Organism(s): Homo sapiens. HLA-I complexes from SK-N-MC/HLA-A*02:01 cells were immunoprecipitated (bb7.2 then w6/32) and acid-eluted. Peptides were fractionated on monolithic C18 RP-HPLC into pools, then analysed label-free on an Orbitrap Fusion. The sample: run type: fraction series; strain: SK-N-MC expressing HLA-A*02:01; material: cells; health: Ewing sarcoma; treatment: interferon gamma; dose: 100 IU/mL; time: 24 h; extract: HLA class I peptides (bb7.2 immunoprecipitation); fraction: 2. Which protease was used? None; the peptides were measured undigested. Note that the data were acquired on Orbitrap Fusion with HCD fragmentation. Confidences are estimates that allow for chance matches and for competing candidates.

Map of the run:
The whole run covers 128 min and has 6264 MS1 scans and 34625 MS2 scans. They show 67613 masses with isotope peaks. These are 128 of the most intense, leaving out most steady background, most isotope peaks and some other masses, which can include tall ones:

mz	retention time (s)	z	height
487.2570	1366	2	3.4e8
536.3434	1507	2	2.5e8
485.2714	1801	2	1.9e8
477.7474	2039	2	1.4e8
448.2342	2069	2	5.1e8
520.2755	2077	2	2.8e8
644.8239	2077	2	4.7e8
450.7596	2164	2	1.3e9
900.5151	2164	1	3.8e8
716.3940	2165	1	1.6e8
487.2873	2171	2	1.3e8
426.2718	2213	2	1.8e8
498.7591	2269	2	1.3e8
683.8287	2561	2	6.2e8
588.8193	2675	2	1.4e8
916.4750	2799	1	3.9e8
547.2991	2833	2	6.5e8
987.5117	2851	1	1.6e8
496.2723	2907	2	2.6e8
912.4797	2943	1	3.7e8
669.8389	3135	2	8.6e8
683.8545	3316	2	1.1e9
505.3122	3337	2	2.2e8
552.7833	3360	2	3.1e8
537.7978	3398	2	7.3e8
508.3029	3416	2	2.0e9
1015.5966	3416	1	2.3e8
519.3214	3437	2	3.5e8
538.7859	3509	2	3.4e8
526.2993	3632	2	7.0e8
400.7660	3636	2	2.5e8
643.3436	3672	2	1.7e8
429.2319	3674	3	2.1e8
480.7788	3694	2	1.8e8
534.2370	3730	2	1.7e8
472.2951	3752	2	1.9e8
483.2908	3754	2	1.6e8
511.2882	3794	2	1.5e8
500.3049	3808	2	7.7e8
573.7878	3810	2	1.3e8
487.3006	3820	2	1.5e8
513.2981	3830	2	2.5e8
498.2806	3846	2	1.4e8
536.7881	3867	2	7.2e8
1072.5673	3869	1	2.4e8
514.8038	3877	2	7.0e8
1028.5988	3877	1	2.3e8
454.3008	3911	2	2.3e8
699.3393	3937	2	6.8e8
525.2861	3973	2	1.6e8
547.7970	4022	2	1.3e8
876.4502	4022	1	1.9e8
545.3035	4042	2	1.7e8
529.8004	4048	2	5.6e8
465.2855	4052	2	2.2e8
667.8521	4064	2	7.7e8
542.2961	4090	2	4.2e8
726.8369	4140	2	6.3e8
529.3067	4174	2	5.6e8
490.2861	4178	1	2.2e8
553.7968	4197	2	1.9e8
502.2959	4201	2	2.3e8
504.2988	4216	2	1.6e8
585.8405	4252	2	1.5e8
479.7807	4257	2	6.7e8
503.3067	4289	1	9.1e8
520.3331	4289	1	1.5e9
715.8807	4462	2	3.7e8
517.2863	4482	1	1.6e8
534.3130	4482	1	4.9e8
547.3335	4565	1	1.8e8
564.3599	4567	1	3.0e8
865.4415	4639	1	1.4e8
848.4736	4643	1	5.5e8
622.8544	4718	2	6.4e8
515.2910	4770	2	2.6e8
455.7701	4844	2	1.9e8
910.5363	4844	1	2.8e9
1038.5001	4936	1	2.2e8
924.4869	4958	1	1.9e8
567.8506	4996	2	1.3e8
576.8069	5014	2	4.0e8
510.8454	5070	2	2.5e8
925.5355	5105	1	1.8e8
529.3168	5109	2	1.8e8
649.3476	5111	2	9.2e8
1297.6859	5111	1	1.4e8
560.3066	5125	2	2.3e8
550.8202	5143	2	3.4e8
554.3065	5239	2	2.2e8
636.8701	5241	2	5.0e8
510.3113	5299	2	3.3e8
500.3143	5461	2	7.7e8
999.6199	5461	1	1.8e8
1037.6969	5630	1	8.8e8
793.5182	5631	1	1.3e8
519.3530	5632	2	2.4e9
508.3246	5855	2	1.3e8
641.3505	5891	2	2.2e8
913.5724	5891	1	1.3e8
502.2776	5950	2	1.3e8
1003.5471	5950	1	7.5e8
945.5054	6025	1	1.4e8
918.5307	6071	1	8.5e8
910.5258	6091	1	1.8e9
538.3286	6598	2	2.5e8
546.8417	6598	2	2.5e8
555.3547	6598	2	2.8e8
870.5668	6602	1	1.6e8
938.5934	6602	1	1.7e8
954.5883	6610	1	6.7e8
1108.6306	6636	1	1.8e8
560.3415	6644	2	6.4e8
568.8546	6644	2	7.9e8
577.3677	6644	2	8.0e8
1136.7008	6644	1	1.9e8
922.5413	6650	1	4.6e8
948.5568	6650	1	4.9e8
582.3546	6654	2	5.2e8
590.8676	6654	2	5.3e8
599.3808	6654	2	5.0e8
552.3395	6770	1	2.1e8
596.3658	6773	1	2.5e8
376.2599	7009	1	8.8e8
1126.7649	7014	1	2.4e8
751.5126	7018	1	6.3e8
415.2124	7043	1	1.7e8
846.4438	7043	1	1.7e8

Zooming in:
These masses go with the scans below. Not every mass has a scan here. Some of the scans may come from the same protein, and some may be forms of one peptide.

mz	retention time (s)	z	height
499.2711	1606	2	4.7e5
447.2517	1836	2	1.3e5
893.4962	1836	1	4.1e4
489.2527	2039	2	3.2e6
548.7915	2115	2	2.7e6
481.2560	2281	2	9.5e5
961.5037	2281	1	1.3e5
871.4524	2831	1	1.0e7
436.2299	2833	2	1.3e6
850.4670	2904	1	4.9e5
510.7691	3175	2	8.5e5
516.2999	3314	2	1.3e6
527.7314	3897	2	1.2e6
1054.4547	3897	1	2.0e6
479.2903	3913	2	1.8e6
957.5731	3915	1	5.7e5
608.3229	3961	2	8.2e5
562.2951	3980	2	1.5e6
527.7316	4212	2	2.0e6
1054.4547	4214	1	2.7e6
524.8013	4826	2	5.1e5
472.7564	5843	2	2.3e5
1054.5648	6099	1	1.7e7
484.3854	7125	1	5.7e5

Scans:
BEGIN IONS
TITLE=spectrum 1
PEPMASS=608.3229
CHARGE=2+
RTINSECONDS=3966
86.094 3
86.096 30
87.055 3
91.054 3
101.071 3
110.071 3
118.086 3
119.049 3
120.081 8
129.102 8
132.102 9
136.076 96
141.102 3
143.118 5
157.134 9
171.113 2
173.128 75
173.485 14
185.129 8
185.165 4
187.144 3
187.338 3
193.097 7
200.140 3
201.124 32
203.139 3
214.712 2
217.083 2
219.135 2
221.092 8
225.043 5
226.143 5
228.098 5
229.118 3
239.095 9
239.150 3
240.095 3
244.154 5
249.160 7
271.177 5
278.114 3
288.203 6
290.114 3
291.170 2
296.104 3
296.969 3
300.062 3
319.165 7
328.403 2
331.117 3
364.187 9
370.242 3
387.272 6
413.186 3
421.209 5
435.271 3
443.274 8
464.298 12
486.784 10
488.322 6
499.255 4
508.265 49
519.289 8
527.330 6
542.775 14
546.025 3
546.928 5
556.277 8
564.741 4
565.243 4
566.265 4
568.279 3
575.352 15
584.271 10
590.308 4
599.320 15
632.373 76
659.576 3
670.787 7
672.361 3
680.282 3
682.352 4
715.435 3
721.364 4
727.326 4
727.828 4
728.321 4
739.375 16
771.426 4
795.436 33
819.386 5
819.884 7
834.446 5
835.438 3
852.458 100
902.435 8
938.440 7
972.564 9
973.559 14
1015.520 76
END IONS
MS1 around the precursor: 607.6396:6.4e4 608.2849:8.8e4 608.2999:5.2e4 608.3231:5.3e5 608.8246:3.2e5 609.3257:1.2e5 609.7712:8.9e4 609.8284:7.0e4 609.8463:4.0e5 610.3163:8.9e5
Peptide: SLYGYGSTVRL
Probability correct: 0.99
From: Mesoderm induction early response protein 1 (MIER1, Q8N108)
Interpreted peaks: 132.102 = y1, 288.203 = y2, 387.272 = y3, 488.322 = y4, 575.352 = y5, 632.373 = y6, 795.436 = y7, 852.458 = y8, 1015.520 = y9, 508.265 = y9(2+), 201.124 = b2, 364.187 = b3, 421.209 = b4, 584.271 = b5, 728.321 = b7, 542.775 = b10(2+), 271.177 = y2-NH3, 370.242 = y3-NH3, 834.446 = y8-H2O, 835.438 = y8-NH3, 499.255 = y9-H2O(2+), 566.265 = b5-H2O, 173.128 = a2, 556.277 = a5, 599.320 = parent-H2O(2+), 193.097 = int(YG-CO), 221.092 = int(YG), 278.114 = int(GYG), 86.096 = imm. L/I, 136.076 = imm. Y

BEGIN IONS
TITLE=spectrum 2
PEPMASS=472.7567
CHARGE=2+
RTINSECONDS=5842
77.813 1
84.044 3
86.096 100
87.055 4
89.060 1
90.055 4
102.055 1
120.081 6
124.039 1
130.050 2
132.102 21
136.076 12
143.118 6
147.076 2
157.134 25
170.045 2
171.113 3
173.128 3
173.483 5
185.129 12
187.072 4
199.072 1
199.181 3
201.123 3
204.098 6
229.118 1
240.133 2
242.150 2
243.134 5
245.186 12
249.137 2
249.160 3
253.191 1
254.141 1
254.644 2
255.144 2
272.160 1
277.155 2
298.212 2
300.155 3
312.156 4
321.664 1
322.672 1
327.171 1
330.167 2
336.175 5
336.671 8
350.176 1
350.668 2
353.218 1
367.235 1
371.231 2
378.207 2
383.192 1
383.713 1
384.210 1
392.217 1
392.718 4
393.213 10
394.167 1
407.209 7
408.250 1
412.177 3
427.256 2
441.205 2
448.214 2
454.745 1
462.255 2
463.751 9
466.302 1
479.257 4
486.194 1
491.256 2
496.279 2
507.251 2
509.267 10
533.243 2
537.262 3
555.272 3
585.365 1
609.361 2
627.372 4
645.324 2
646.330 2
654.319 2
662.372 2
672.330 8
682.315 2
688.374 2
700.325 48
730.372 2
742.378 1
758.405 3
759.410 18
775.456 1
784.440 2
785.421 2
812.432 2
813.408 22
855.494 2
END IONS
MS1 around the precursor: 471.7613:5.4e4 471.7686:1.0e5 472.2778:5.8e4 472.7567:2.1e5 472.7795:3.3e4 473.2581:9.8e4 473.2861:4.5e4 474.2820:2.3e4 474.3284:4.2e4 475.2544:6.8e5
Peptide: no confident match
Some peaks fit a peptide that may have been co-isolated: GLLSLTTQL [z=2] - 132.102 = y1, 171.113 = b2, 371.231 = b4, 462.255 = y4, 585.365 = b6, 662.372 = y6, 775.456 = y7

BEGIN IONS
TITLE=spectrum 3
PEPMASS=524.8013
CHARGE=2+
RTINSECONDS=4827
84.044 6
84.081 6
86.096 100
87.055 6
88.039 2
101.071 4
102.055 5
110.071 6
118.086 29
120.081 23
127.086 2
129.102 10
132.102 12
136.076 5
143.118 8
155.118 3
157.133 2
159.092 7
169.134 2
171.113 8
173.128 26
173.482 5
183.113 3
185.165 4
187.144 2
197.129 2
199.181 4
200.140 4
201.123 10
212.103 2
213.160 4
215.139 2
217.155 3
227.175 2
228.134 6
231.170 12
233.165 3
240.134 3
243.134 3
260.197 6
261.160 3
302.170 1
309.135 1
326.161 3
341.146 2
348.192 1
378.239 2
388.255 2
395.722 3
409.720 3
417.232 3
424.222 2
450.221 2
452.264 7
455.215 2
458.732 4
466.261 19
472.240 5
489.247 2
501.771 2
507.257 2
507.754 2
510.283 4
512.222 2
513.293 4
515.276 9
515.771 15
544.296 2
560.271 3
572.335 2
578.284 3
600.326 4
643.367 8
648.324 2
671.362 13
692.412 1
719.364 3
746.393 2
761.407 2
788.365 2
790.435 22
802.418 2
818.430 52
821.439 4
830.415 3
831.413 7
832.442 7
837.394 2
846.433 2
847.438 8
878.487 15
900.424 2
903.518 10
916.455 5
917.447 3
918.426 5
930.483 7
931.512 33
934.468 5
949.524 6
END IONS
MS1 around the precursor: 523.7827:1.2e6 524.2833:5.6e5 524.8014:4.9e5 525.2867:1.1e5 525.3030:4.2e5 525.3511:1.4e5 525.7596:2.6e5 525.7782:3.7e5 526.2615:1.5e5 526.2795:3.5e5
Peptide: VAWRSAFLV
Probability correct: 0.99
From: CD99 antigen-like protein 2 (CD99L2, Q8TCZ2)
Interpreted peaks: 118.086 = y1, 231.170 = y2, 378.239 = y3, 692.412 = y6, 878.487 = y7, 949.524 = y8, 171.113 = b2, 513.293 = b4, 600.326 = b5, 671.362 = b6, 818.430 = b7, 409.720 = b7(2+), 931.512 = b8, 466.261 = b8(2+), 213.160 = y2-H2O, 143.118 = a2, 572.335 = a5, 643.367 = a6, 790.435 = a7, 903.518 = a8, 233.165 = int(FL-CO), 261.160 = int(FL), 86.096 = imm. L/I, 120.081 = imm. F, 159.092 = imm. W
Probably co-isolated: SLFTEPNEI [z=2] - 132.102 = y1, 201.123 = b2, 348.192 = b3, 472.240 = y4, 578.284 = b5, 918.426 = b8

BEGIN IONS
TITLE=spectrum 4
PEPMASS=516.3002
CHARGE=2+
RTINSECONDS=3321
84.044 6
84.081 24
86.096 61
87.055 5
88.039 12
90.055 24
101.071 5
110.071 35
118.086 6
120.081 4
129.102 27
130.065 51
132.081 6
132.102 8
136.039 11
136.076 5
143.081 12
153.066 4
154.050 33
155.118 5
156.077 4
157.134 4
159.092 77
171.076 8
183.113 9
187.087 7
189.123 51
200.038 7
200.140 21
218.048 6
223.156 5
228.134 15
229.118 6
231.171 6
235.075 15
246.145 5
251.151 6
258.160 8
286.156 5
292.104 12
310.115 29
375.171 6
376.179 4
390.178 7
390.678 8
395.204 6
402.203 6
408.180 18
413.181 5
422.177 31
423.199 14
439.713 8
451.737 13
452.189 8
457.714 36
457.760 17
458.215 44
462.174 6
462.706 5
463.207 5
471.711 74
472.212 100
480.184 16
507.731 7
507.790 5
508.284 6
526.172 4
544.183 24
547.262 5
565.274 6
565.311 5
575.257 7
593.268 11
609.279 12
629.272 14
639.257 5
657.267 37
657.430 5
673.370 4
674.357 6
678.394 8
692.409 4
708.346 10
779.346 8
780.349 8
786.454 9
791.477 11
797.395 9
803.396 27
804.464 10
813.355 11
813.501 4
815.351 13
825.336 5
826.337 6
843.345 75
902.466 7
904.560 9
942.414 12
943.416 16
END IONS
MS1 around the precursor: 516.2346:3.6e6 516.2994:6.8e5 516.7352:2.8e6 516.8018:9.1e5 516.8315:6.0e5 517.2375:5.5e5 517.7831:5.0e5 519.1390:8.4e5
Peptide: NLM[Oxidation]VKAIQV
Probability correct: 0.90
From: Homeobox protein PKNOX1 (PKNOX1, P55347) (or a close relative)
Interpreted peaks: 118.086 = y1, 246.145 = y2, 657.430 = y6, 804.464 = y7, 228.134 = b2, 375.171 = b3, 673.370 = b6, 786.454 = b7, 457.760 = b8(2+), 229.118 = y2-NH3, 87.055 = a1, 200.140 = a2, 507.790 = parent-NH3(2+), 84.044 = imm. Q-NH3, 84.081 = imm. K-NH3, 86.096 = imm. L/I, 101.071 = imm. Q
Probably co-isolated: SM[Oxidation]GDHLWVA [z=2] - 90.055 = y1, 189.123 = y2, 235.075 = b2, 544.183 = b5, 657.267 = b6, 797.395 = y7, 843.345 = b7, 942.414 = b8

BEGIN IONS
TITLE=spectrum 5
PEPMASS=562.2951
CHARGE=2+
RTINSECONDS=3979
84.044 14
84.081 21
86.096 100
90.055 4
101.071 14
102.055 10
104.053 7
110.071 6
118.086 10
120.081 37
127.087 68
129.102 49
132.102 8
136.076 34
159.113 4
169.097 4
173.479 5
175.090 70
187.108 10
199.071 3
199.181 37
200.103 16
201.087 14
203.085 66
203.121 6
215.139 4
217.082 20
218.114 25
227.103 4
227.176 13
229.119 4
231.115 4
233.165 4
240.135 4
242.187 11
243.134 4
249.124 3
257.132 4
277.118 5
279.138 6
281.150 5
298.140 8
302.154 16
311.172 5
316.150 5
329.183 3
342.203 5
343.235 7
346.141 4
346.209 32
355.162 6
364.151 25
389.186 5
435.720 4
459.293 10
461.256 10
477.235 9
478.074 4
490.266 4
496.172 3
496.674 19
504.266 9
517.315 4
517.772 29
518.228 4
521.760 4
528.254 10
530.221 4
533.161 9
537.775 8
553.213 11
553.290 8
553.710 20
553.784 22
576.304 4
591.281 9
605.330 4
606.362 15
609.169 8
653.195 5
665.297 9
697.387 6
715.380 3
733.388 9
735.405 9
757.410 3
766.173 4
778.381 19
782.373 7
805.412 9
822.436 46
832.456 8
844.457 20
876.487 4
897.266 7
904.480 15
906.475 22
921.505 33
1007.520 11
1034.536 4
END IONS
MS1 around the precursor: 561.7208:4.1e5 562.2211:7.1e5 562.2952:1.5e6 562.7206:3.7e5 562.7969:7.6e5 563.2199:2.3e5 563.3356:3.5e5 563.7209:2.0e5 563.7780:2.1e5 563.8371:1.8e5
Peptide: AMVSEFLKQA
Probability correct: 0.99
From: Annexin A1 (ANXA1, P04083)
Interpreted peaks: 90.055 = y1, 218.114 = y2, 346.209 = y3, 459.293 = y4, 606.362 = y5, 735.405 = y6, 822.436 = y7, 921.505 = y8, 461.256 = y8(2+), 203.085 = b2, 302.154 = b3, 389.186 = b4, 518.228 = b5, 665.297 = b6, 778.381 = b7, 906.475 = b8, 1034.536 = b9, 517.772 = b9(2+), 200.103 = y2-H2O, 201.087 = y2-NH3, 329.183 = y3-NH3, 805.412 = y7-NH3, 904.480 = y8-NH3, 175.090 = a2, 553.290 = parent-H2O(2+), 553.784 = parent-NH3(2+), 159.113 = int(VS-CO), 169.097 = int(VS-H2O), 187.108 = int(VS), 199.071 = int(SE-H2O), 203.121 = int(MV-CO), 217.082 = int(SE), 231.115 = int(MV), 242.187 = int(LK), 249.124 = int(EF-CO), 277.118 = int(EF), 298.140 = int(VSE-H2O), 316.150 = int(VSE), 346.141 = int(SEF-H2O), 364.151 = int(SEF), 477.235 = int(SEFL), 517.315 = int(FLKQ), 84.044 = imm. E-H2O, 84.081 = imm. K-NH3, 86.096 = imm. L/I, 101.071 = imm. Q, 102.055 = imm. E, 104.053 = imm. M, 120.081 = imm. F

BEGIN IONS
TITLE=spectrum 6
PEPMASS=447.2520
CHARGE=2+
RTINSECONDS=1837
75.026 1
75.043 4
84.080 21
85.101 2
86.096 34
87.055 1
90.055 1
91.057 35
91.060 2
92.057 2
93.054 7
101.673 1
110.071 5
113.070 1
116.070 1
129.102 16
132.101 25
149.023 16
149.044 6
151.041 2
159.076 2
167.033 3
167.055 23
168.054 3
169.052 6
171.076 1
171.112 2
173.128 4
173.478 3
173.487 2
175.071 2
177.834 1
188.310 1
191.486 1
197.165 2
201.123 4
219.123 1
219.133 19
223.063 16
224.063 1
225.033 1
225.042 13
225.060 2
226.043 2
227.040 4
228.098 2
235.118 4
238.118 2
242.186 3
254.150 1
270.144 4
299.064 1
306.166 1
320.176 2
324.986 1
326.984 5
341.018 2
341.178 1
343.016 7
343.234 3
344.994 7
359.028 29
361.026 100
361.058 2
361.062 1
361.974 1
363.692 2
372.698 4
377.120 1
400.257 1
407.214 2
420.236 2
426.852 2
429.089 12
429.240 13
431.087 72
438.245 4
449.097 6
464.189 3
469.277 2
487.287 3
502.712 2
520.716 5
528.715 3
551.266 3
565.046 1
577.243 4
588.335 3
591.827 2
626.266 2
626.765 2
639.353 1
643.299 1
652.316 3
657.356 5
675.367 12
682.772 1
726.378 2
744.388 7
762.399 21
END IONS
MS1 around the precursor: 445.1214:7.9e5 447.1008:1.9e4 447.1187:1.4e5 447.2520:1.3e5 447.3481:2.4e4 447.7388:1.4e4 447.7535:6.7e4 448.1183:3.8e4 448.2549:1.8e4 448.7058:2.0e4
Peptide: KLTGSTSSL
Probability correct: 0.99
From: Exocyst complex component 1 (EXOC1, Q9NV70)
Interpreted peaks: 132.101 = y1, 219.133 = y2, 306.166 = y3, 407.214 = y4, 551.266 = y6, 652.316 = y7, 242.186 = b2, 343.234 = b3, 400.257 = b4, 487.287 = b5, 588.335 = b6, 675.367 = b7, 762.399 = b8, 201.123 = y2-H2O, 469.277 = b5-H2O, 657.356 = b7-H2O, 744.388 = b8-H2O, 372.698 = b8-H2O(2+), 438.245 = parent-H2O(2+), 84.080 = imm. K-NH3, 86.096 = imm. L/I

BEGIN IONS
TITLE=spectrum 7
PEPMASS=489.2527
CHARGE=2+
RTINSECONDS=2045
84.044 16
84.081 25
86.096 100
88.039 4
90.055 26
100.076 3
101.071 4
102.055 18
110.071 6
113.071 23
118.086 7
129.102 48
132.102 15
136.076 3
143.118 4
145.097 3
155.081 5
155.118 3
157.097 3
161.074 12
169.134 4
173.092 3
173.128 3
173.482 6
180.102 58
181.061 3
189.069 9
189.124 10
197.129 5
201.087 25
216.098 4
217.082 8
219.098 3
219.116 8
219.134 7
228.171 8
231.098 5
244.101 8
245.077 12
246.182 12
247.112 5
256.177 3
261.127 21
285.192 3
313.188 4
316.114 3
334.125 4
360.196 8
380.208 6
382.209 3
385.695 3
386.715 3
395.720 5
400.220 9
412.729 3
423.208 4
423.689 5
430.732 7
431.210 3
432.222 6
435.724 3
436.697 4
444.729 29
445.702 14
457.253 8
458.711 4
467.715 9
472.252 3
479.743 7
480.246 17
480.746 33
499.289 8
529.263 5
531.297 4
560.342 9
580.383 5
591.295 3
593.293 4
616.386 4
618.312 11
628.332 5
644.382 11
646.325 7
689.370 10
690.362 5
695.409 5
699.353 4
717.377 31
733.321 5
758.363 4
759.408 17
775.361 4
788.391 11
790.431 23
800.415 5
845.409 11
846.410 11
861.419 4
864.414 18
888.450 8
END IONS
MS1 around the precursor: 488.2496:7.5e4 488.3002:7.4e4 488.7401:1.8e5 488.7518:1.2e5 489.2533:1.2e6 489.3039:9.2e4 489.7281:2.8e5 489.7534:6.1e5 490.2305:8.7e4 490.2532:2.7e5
Peptide: IM[Oxidation]VKGVDEA
Probability correct: 0.99
From: Annexin A1 (ANXA1, P04083)
Interpreted peaks: 90.055 = y1, 219.098 = y2, 334.125 = y3, 618.312 = y6, 717.377 = y7, 864.414 = y8, 261.127 = b2, 360.196 = b3, 644.382 = b6, 759.408 = b7, 380.208 = b7(2+), 888.450 = b8, 444.729 = b8(2+), 201.087 = y2-H2O, 316.114 = y3-H2O, 800.415 = y8-CH4SO, 846.410 = y8-H2O, 197.129 = b2-CH4SO, 580.383 = b6-CH4SO, 695.409 = b7-CH4SO, 435.724 = b8-H2O(2+), 616.386 = a6, 457.253 = parent-CH4SO(2+), 480.246 = parent-H2O(2+), 285.192 = int(VKG), 400.220 = int(KGVD), 84.044 = imm. E-H2O, 84.081 = imm. K-NH3, 86.096 = imm. L/I, 88.039 = imm. D, 102.055 = imm. E
Probably co-isolated: GMTESQVKV [z=2] - 118.086 = y1, 189.069 = b2, 246.182 = y2, 560.342 = y5, 733.321 = b7, 790.431 = y7, 861.419 = b8

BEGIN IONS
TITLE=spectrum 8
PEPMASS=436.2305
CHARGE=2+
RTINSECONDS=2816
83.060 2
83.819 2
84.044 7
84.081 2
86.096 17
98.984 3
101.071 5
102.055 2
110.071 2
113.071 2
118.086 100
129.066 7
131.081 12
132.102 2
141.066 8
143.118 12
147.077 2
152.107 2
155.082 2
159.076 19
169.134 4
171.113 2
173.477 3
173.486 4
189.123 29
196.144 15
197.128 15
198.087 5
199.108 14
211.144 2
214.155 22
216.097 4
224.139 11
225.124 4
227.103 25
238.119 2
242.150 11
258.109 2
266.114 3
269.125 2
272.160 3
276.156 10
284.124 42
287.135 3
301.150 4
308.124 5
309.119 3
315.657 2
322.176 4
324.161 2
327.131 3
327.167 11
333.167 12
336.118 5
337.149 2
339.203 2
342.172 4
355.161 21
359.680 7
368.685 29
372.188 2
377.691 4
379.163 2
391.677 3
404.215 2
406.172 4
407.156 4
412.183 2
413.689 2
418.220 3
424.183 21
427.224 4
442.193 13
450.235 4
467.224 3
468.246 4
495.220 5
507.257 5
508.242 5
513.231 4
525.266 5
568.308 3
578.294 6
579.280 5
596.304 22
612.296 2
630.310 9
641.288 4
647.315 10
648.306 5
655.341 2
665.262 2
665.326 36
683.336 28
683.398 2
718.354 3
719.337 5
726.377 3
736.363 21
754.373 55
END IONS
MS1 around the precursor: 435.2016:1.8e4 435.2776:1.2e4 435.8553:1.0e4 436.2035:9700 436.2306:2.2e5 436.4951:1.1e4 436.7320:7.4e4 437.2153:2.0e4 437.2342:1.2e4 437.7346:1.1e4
Peptide: QLPEGASAV
Probability correct: 0.99
From: Charged multivesicular body protein 1a (CHMP1A, Q9HD42)
Interpreted peaks: 118.086 = y1, 189.123 = y2, 276.156 = y3, 404.215 = y5, 630.310 = y7, 242.150 = b2, 339.203 = b3, 468.246 = b4, 525.266 = b5, 596.304 = b6, 683.336 = b7, 754.373 = b8, 171.113 = y2-H2O, 612.296 = y7-H2O, 224.139 = b2-H2O, 225.124 = b2-NH3, 322.176 = b3-NH3, 450.235 = b4-H2O, 507.257 = b5-H2O, 508.242 = b5-NH3, 578.294 = b6-H2O, 579.280 = b6-NH3, 665.326 = b7-H2O, 736.363 = b8-H2O, 101.071 = a1, 214.155 = a2, 568.308 = a6, 655.341 = a7, 726.377 = a8, 427.224 = parent-H2O(2+), 129.066 = int(GA), 131.081 = int(AS-CO), 141.066 = int(AS-H2O), 159.076 = int(AS), 198.087 = int(GAS-H2O), 199.108 = int(PE-CO), 211.144 = int(LP), 216.097 = int(GAS), 227.103 = int(PE), 258.109 = int(EGA), 266.114 = int(PEG-H2O), 284.124 = int(PEG), 287.135 = int(GASA), 355.161 = int(PEGA), 442.193 = int(PEGAS), 513.231 = int(PEGASA), 84.044 = imm. E-H2O, 86.096 = imm. L/I, 102.055 = imm. E

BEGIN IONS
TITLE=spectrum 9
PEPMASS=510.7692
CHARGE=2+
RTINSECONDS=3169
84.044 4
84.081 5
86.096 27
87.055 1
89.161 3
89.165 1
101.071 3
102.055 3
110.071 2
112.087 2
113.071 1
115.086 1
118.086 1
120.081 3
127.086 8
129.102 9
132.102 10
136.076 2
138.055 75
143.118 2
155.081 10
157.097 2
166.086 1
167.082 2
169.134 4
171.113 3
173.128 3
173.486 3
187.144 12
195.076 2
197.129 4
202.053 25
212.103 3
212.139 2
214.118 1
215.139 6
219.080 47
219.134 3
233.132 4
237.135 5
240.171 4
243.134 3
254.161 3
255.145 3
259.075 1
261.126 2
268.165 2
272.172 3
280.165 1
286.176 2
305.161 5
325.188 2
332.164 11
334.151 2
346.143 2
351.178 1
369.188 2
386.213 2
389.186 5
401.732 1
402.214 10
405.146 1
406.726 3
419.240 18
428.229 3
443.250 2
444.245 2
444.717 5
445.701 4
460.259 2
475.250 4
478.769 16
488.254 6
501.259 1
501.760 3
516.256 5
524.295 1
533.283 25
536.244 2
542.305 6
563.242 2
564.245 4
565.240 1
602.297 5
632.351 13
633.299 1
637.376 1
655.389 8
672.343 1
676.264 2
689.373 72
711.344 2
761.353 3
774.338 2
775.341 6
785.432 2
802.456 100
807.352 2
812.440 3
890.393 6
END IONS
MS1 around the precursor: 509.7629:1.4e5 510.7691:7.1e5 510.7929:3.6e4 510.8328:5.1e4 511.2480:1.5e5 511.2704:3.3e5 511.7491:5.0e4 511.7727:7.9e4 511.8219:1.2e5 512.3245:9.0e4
Peptide: AM[Oxidation]LGVNPRF
Probability correct: 0.99
From: GPI-anchor transamidase component PIGS (PIGS, Q96S52)
Interpreted peaks: 166.086 = y1, 419.240 = y3, 533.283 = y4, 632.351 = y5, 689.373 = y6, 802.456 = y7, 401.732 = y7(2+), 475.250 = y8(2+), 219.080 = b2, 332.164 = b3, 389.186 = b4, 488.254 = b5, 602.297 = b6, 428.229 = b8(2+), 305.161 = y2-NH3, 402.214 = y3-NH3, 516.256 = y4-NH3, 672.343 = y6-NH3, 785.432 = y7-NH3, 443.250 = y8-CH4SO(2+), 155.081 = b2-CH4SO, 268.165 = b3-CH4SO, 325.188 = b4-CH4SO, 460.259 = a5, 478.769 = parent-CH4SO(2+), 501.760 = parent-H2O(2+), 129.102 = int(GV-CO), 143.118 = int(LG-CO), 157.097 = int(GV), 171.113 = int(LG), 212.103 = int(NP), 214.118 = int(VN), 233.132 = int(M[Oxidation]L-CO), 254.161 = int(PR), 261.126 = int(M[Oxidation]L), 86.096 = imm. L/I, 87.055 = imm. N, 112.087 = imm. R-NH3, 120.081 = imm. F
Probably co-isolated: TLAAEM[Oxidation]QEL [z=2] - 132.102 = y1, 215.139 = b2, 286.176 = b3, 761.353 = b7, 807.352 = y7, 890.393 = b8

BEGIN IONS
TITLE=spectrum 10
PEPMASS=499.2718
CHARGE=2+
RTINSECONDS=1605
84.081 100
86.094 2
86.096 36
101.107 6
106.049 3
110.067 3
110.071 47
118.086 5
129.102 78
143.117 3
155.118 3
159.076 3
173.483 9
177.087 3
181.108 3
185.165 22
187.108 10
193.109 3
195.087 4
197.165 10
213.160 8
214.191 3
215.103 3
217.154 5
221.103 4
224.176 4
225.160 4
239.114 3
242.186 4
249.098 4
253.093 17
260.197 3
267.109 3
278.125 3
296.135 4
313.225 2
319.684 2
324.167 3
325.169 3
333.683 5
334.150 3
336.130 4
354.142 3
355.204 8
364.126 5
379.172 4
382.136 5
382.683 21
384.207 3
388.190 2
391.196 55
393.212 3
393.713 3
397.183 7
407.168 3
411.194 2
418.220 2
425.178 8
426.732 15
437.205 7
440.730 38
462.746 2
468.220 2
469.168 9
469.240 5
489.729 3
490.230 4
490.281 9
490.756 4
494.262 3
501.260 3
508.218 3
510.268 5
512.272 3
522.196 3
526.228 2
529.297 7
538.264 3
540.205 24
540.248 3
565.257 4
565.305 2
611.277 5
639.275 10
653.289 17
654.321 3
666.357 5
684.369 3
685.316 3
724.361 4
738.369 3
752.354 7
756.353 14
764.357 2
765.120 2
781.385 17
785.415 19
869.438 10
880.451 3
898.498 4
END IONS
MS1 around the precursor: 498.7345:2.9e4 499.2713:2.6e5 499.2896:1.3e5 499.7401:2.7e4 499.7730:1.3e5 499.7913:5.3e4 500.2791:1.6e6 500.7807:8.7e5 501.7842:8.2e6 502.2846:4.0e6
Peptide: KLASEHDVV
Probability correct: 0.99
From: Kynurenine--oxoglutarate transaminase 1 (KYAT1, Q16773)
Interpreted peaks: 118.086 = y1, 217.154 = y2, 469.240 = y4, 685.316 = y6, 756.353 = y7, 869.438 = y8, 242.186 = b2, 313.225 = b3, 529.297 = b5, 666.357 = b6, 333.683 = b6(2+), 781.385 = b7, 391.196 = b7(2+), 880.451 = b8, 440.730 = b8(2+), 224.176 = b2-H2O, 225.160 = b2-NH3, 512.272 = b5-NH3, 325.169 = b6-NH3(2+), 764.357 = b7-NH3, 382.683 = b7-NH3(2+), 101.107 = a1, 214.191 = a2, 490.756 = parent-NH3(2+), 336.130 = int(SEH-H2O), 354.142 = int(SEH), 364.126 = int(EHD-H2O), 382.136 = int(EHD), 425.178 = int(ASEH), 469.168 = int(SEHD), 84.081 = imm. K-NH3, 86.096 = imm. L/I, 110.071 = imm. H

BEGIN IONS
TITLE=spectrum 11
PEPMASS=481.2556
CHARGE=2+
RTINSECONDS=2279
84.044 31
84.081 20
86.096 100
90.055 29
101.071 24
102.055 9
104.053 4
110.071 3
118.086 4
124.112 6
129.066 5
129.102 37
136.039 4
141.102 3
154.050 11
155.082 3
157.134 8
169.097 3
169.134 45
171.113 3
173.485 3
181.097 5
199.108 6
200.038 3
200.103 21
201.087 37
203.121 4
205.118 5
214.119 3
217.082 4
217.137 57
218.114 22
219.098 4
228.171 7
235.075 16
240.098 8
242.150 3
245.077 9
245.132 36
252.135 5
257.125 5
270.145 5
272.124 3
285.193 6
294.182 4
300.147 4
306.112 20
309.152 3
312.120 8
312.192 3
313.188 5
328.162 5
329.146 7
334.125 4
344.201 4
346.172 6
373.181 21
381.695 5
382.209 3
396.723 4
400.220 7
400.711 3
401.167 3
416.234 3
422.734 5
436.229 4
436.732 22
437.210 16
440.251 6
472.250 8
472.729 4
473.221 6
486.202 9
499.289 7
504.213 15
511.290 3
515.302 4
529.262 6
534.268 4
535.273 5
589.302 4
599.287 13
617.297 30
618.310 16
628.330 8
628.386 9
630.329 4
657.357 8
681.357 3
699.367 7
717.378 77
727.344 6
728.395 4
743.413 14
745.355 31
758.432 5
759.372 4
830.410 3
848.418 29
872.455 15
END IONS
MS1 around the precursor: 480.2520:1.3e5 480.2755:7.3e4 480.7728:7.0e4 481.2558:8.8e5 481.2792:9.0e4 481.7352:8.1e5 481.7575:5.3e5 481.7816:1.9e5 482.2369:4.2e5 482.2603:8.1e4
Relative to scan 7, the neutral mass is about 15.99 Da lighter. Shared peaks include that scan's y1, y2, y3, y6 and y7. Moved by the same mass: scan 7's b2 to 245.132, b3 to 344.201, b6 to 628.386, b7 to 743.413, b8 to 872.455.
Peptide: IMVKGVDEA
Probability correct: 0.99
From: Annexin A1 (ANXA1, P04083)
Interpreted peaks: 90.055 = y1, 219.098 = y2, 334.125 = y3, 618.310 = y6, 717.378 = y7, 848.418 = y8, 245.132 = b2, 344.201 = b3, 628.386 = b6, 743.413 = b7, 872.455 = b8, 436.732 = b8(2+), 201.087 = y2-H2O, 699.367 = y7-H2O, 830.410 = y8-H2O, 217.137 = a2, 472.250 = parent-H2O(2+), 217.082 = int(DE-CO), 228.171 = int(VK), 245.077 = int(DE), 272.124 = int(GVD), 285.193 = int(VKG), 400.220 = int(KGVD), 401.167 = int(GVDE), 416.234 = int(MVKG), 84.044 = imm. E-H2O, 84.081 = imm. K-NH3, 86.096 = imm. L/I, 102.055 = imm. E, 104.053 = imm. M

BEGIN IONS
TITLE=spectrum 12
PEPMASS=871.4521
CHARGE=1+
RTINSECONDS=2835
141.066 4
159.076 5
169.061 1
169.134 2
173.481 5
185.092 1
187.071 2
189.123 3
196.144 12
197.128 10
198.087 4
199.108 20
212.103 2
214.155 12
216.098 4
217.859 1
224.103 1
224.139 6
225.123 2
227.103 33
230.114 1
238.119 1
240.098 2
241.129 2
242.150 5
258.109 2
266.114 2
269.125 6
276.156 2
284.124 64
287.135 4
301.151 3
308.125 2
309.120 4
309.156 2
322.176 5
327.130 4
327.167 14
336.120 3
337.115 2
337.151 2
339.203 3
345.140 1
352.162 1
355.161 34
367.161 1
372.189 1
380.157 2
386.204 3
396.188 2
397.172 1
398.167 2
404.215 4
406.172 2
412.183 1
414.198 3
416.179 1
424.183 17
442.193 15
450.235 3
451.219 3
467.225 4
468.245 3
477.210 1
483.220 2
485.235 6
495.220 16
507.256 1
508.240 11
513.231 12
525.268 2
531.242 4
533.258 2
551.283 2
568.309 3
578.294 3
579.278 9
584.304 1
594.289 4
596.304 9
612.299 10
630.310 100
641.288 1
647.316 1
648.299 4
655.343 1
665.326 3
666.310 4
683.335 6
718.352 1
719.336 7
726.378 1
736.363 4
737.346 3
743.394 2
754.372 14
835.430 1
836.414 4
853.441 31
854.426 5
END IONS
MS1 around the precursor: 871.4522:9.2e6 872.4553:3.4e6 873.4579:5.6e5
Same neutral mass as scan 8, in a different charge state and at about the same time. The peaks in common include that scan's b5, b6, b7, b8, y2, y3, y5 and y7.
Peptide: QLPEGASAV
Probability correct: 0.99
From: Charged multivesicular body protein 1a (CHMP1A, Q9HD42)
Interpreted peaks: 189.123 = y2, 276.156 = y3, 404.215 = y5, 533.258 = y6, 630.310 = y7, 743.394 = y8, 242.150 = b2, 339.203 = b3, 468.245 = b4, 525.268 = b5, 596.304 = b6, 683.335 = b7, 754.372 = b8, 386.204 = y5-H2O, 612.299 = y7-H2O, 450.235 = b4-H2O, 451.219 = b4-NH3, 507.256 = b5-H2O, 508.240 = b5-NH3, 578.294 = b6-H2O, 579.278 = b6-NH3, 665.326 = b7-H2O, 666.310 = b7-NH3, 736.363 = b8-H2O, 737.346 = b8-NH3, 214.155 = a2, 568.309 = a6, 655.343 = a7, 726.378 = a8, 853.441 = parent-H2O, 854.426 = parent-NH3, 198.087 = int(GAS-H2O), 212.103 = int(ASA-H2O), 216.098 = int(GAS), 230.114 = int(ASA), 240.098 = int(EGA-H2O), 258.109 = int(EGA), 266.114 = int(PEG-H2O), 284.124 = int(PEG), 287.135 = int(GASA), 345.140 = int(EGAS), 355.161 = int(PEGA), 442.193 = int(PEGAS), 513.231 = int(PEGASA)

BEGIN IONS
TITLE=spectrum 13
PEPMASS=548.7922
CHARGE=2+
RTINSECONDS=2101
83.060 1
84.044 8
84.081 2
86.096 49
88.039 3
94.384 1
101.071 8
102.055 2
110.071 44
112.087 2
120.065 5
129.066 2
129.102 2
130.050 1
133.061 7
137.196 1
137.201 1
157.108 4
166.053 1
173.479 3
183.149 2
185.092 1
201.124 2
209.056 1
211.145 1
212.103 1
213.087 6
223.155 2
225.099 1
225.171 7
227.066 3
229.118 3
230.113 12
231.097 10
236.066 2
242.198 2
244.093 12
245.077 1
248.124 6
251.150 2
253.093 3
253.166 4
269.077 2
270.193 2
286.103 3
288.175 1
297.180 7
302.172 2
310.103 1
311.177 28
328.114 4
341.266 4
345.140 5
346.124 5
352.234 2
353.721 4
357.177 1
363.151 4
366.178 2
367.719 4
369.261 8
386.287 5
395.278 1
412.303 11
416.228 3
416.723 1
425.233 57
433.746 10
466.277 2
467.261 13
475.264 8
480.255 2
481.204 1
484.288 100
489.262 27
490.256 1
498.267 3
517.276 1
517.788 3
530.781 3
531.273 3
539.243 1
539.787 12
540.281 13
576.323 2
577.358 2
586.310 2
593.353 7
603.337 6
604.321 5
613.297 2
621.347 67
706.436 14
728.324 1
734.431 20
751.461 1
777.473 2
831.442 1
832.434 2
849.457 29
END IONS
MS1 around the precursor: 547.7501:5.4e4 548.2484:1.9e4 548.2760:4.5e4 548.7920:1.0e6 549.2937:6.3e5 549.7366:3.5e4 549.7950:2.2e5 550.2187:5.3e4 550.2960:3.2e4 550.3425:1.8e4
Peptide: RLVDHIDQT
Probability correct: 0.99
From: ATP-dependent RNA helicase DDX51 (DDX51, Q8N8A6)
Interpreted peaks: 120.065 = y1, 248.124 = y2, 363.151 = y3, 613.297 = y5, 728.324 = y6, 270.193 = b2, 369.261 = b3, 484.288 = b4, 621.347 = b5, 311.177 = b5(2+), 734.431 = b6, 367.719 = b6(2+), 849.457 = b7, 425.233 = b7(2+), 489.262 = b8(2+), 102.055 = y1-H2O, 230.113 = y2-H2O, 231.097 = y2-NH3, 345.140 = y3-H2O, 346.124 = y3-NH3, 253.166 = b2-NH3, 352.234 = b3-NH3, 466.277 = b4-H2O, 467.261 = b4-NH3, 603.337 = b5-H2O, 604.321 = b5-NH3, 302.172 = b5-H2O(2+), 831.442 = b7-H2O, 832.434 = b7-NH3, 416.228 = b7-H2O(2+), 416.723 = b7-NH3(2+), 480.255 = b8-H2O(2+), 242.198 = a2, 341.266 = a3, 593.353 = a5, 706.436 = a6, 539.787 = parent-H2O(2+), 540.281 = parent-NH3(2+), 201.124 = int(ID-CO), 223.155 = int(HI-CO), 225.099 = int(DH-CO), 229.118 = int(ID), 244.093 = int(DQ), 251.150 = int(HI), 253.093 = int(DH), 357.177 = int(IDQ), 366.178 = int(DHI), 481.204 = int(DHID), 84.044 = imm. Q-NH3, 86.096 = imm. L/I, 88.039 = imm. D, 101.071 = imm. Q, 110.071 = imm. H, 112.087 = imm. R-NH3

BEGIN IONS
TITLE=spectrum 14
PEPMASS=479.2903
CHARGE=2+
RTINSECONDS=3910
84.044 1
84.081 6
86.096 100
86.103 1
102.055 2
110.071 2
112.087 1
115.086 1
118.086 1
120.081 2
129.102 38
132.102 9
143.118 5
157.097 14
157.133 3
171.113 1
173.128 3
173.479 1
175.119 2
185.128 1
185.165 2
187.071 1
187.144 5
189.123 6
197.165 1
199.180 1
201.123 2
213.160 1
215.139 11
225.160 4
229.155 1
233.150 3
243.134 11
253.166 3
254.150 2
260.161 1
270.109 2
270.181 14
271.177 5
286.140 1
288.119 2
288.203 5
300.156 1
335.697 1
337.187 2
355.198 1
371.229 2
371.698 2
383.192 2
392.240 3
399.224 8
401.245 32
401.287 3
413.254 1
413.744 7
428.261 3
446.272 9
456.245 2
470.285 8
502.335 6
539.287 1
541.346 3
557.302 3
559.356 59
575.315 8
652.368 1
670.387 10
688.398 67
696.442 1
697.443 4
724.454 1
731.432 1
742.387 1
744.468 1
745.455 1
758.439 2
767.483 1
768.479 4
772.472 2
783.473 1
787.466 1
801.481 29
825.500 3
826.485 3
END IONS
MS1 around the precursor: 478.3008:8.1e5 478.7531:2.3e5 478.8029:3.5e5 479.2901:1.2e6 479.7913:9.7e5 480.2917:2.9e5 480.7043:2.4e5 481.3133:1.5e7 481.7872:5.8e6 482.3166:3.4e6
Peptide: TLSPGTIRI
Probability correct: 0.99
From: Homeobox protein PKNOX1 (PKNOX1, P55347)
Interpreted peaks: 132.102 = y1, 288.203 = y2, 401.287 = y3, 502.335 = y4, 559.356 = y5, 215.139 = b2, 399.224 = b4, 456.245 = b5, 826.485 = b8, 413.744 = b8(2+), 271.177 = y2-NH3, 541.346 = y5-H2O, 539.287 = b6-H2O, 652.368 = b7-H2O, 187.144 = a2, 371.229 = a4, 470.285 = parent-H2O(2+), 173.128 = int(LS-CO), 201.123 = int(LS), 355.198 = int(LSPG), 428.261 = int(GTIR), 86.096 = imm. L/I, 112.087 = imm. R-NH3

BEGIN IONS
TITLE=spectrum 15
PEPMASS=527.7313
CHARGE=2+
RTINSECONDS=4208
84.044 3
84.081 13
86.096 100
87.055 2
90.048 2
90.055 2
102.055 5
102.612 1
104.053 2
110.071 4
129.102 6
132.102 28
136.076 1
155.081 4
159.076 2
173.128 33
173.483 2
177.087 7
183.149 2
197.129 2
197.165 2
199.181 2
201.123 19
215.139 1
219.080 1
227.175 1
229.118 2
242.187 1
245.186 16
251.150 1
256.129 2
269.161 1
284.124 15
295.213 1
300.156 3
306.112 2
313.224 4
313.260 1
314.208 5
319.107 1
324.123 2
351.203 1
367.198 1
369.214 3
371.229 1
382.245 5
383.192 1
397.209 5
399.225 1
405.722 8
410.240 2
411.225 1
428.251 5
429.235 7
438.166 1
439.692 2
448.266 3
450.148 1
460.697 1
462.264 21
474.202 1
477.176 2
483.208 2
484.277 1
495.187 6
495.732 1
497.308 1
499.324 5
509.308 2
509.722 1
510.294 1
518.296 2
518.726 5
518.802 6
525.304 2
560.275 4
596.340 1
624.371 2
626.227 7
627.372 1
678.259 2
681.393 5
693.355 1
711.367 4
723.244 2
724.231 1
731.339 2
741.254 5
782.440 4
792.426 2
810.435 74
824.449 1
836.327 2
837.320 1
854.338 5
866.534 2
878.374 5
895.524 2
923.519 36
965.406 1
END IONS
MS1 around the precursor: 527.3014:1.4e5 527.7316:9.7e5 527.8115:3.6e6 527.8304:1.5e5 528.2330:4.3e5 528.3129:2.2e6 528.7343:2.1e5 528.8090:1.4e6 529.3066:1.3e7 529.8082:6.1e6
Peptide: SLLDMGNM[Oxidation]SA
Probability correct: 0.99
From: Exocyst complex component 1 (EXOC1, Q9NV70)
Interpreted peaks: 90.055 = y1, 177.087 = y2, 324.123 = y3, 438.166 = y4, 495.187 = y5, 626.227 = y6, 741.254 = y7, 854.338 = y8, 201.123 = b2, 314.208 = b3, 429.235 = b4, 560.275 = b5, 731.339 = b7, 878.374 = b8, 965.406 = b9, 159.076 = y2-H2O, 306.112 = y3-H2O, 477.176 = y5-H2O, 723.244 = y7-H2O, 724.231 = y7-NH3, 836.327 = y8-H2O, 837.320 = y8-NH3, 411.225 = b4-H2O, 173.128 = a2, 495.732 = parent-CH4SO(2+), 518.726 = parent-H2O(2+), 319.107 = int(GNM[Oxidation]), 450.148 = int(MGNM[Oxidation]), 86.096 = imm. L/I, 87.055 = imm. N, 104.053 = imm. M
Probably co-isolated: KLADVPGEIL [z=2] - 132.102 = y1, 242.187 = b2, 245.186 = y2, 313.224 = b3, 428.251 = b4, 624.371 = b6, 627.372 = y6, 681.393 = b7, 810.435 = b8, 923.519 = b9

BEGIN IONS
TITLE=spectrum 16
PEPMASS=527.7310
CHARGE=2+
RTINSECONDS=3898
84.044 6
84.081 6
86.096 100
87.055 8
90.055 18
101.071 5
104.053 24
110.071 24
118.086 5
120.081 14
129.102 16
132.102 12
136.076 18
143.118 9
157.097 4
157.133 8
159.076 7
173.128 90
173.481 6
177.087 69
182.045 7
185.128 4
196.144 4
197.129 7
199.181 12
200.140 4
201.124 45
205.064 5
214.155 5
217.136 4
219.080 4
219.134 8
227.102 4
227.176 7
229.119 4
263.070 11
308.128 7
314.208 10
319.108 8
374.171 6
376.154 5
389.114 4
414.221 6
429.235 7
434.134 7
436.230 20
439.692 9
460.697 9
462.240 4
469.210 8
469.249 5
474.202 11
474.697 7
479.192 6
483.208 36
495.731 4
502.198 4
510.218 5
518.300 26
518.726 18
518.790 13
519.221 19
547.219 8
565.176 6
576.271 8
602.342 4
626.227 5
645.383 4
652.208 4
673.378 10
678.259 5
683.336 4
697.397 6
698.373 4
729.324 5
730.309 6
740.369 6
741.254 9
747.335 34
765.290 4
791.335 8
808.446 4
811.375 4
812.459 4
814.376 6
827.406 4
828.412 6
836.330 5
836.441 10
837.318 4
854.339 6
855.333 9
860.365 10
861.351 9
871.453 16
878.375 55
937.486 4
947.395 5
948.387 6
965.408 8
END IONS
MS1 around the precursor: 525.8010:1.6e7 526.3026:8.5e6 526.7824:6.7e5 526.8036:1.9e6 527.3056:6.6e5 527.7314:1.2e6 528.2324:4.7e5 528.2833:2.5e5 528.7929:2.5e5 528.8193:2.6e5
The same precursor as scan 15, but 5 min earlier. A modification may sit on another residue here, which would move the fragments between the two sites. Shared peaks include scan 15's b4, b8, b9, y1, y2, y6, y7 and y8.
Peptide: SLLDM[Oxidation]GNMSA
Probability correct: 0.99
From: Exocyst complex component 1 (EXOC1, Q9NV70)
Interpreted peaks: 90.055 = y1, 177.087 = y2, 308.128 = y3, 479.192 = y5, 626.227 = y6, 741.254 = y7, 854.339 = y8, 201.124 = b2, 314.208 = b3, 429.235 = b4, 576.271 = b5, 747.335 = b7, 878.375 = b8, 965.408 = b9, 159.076 = y2-H2O, 836.330 = y8-H2O, 837.318 = y8-NH3, 683.336 = b7-CH4SO, 729.324 = b7-H2O, 730.309 = b7-NH3, 814.376 = b8-CH4SO, 860.365 = b8-H2O, 861.351 = b8-NH3, 947.395 = b9-H2O, 948.387 = b9-NH3, 173.128 = a2, 495.731 = parent-CH4SO(2+), 518.726 = parent-H2O(2+), 519.221 = parent-NH3(2+), 199.181 = int(LL-CO), 205.064 = int(M[Oxidation]G), 219.080 = int(MS), 227.176 = int(LL), 229.119 = int(LD), 263.070 = int(DM[Oxidation]), 319.108 = int(M[Oxidation]GN), 376.154 = int(LDM[Oxidation]), 434.134 = int(DM[Oxidation]GN), 86.096 = imm. L/I, 87.055 = imm. N, 104.053 = imm. M

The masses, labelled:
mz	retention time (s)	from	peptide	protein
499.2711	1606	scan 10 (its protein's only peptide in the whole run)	KLASEHDVV	KYAT1 (rests on one peptide)
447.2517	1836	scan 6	KLTGSTSSL	EXOC1
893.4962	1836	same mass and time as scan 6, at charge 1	KLTGSTSSL	EXOC1
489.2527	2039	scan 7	IM[Oxidation]VKGVDEA	ANXA1
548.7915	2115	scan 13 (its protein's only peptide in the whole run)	RLVDHIDQT	DDX51 (rests on one peptide)
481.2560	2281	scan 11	IMVKGVDEA	ANXA1
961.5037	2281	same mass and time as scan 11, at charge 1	IMVKGVDEA	ANXA1
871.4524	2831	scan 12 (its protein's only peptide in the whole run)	QLPEGASAV	CHMP1A (rests on one peptide)
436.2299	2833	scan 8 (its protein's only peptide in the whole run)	QLPEGASAV	CHMP1A (rests on one peptide)
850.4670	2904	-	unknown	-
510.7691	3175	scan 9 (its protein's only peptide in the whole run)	AM[Oxidation]LGVNPRF	PIGS (rests on one peptide)
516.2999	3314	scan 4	NLM[Oxidation]VKAIQV	PKNOX1 (or a close relative)
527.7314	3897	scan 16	SLLDM[Oxidation]GNMSA	EXOC1
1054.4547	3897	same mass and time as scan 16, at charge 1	SLLDM[Oxidation]GNMSA	EXOC1
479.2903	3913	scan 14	TLSPGTIRI	PKNOX1
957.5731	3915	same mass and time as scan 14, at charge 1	TLSPGTIRI	PKNOX1
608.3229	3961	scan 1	SLYGYGSTVRL	MIER1
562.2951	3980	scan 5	AMVSEFLKQA	ANXA1
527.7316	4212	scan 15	SLLDMGNM[Oxidation]SA	EXOC1
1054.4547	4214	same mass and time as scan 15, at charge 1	SLLDMGNM[Oxidation]SA	EXOC1
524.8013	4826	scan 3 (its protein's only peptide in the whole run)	VAWRSAFLV	CD99L2 (rests on one peptide)
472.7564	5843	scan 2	unknown	-
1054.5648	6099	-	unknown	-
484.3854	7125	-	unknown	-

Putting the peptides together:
- Scans 4 and 14: 2 peptides of Homeobox protein PKNOX1 (PKNOX1, P55347). These scans cover residues 116-124 and 228-236 of its 436 residues. 1 of the peptides could also come from a close relative.
- Scans 5, 7 and 11: 2 peptides of Annexin A1 (ANXA1, P04083). These scans cover residues 2-11 and 55-63 of its 346 residues.
- Scans 6, 15 and 16: 2 peptides of Exocyst complex component 1 (EXOC1, Q9NV70). These scans cover residues 466-474 and 491-500 of its 894 residues.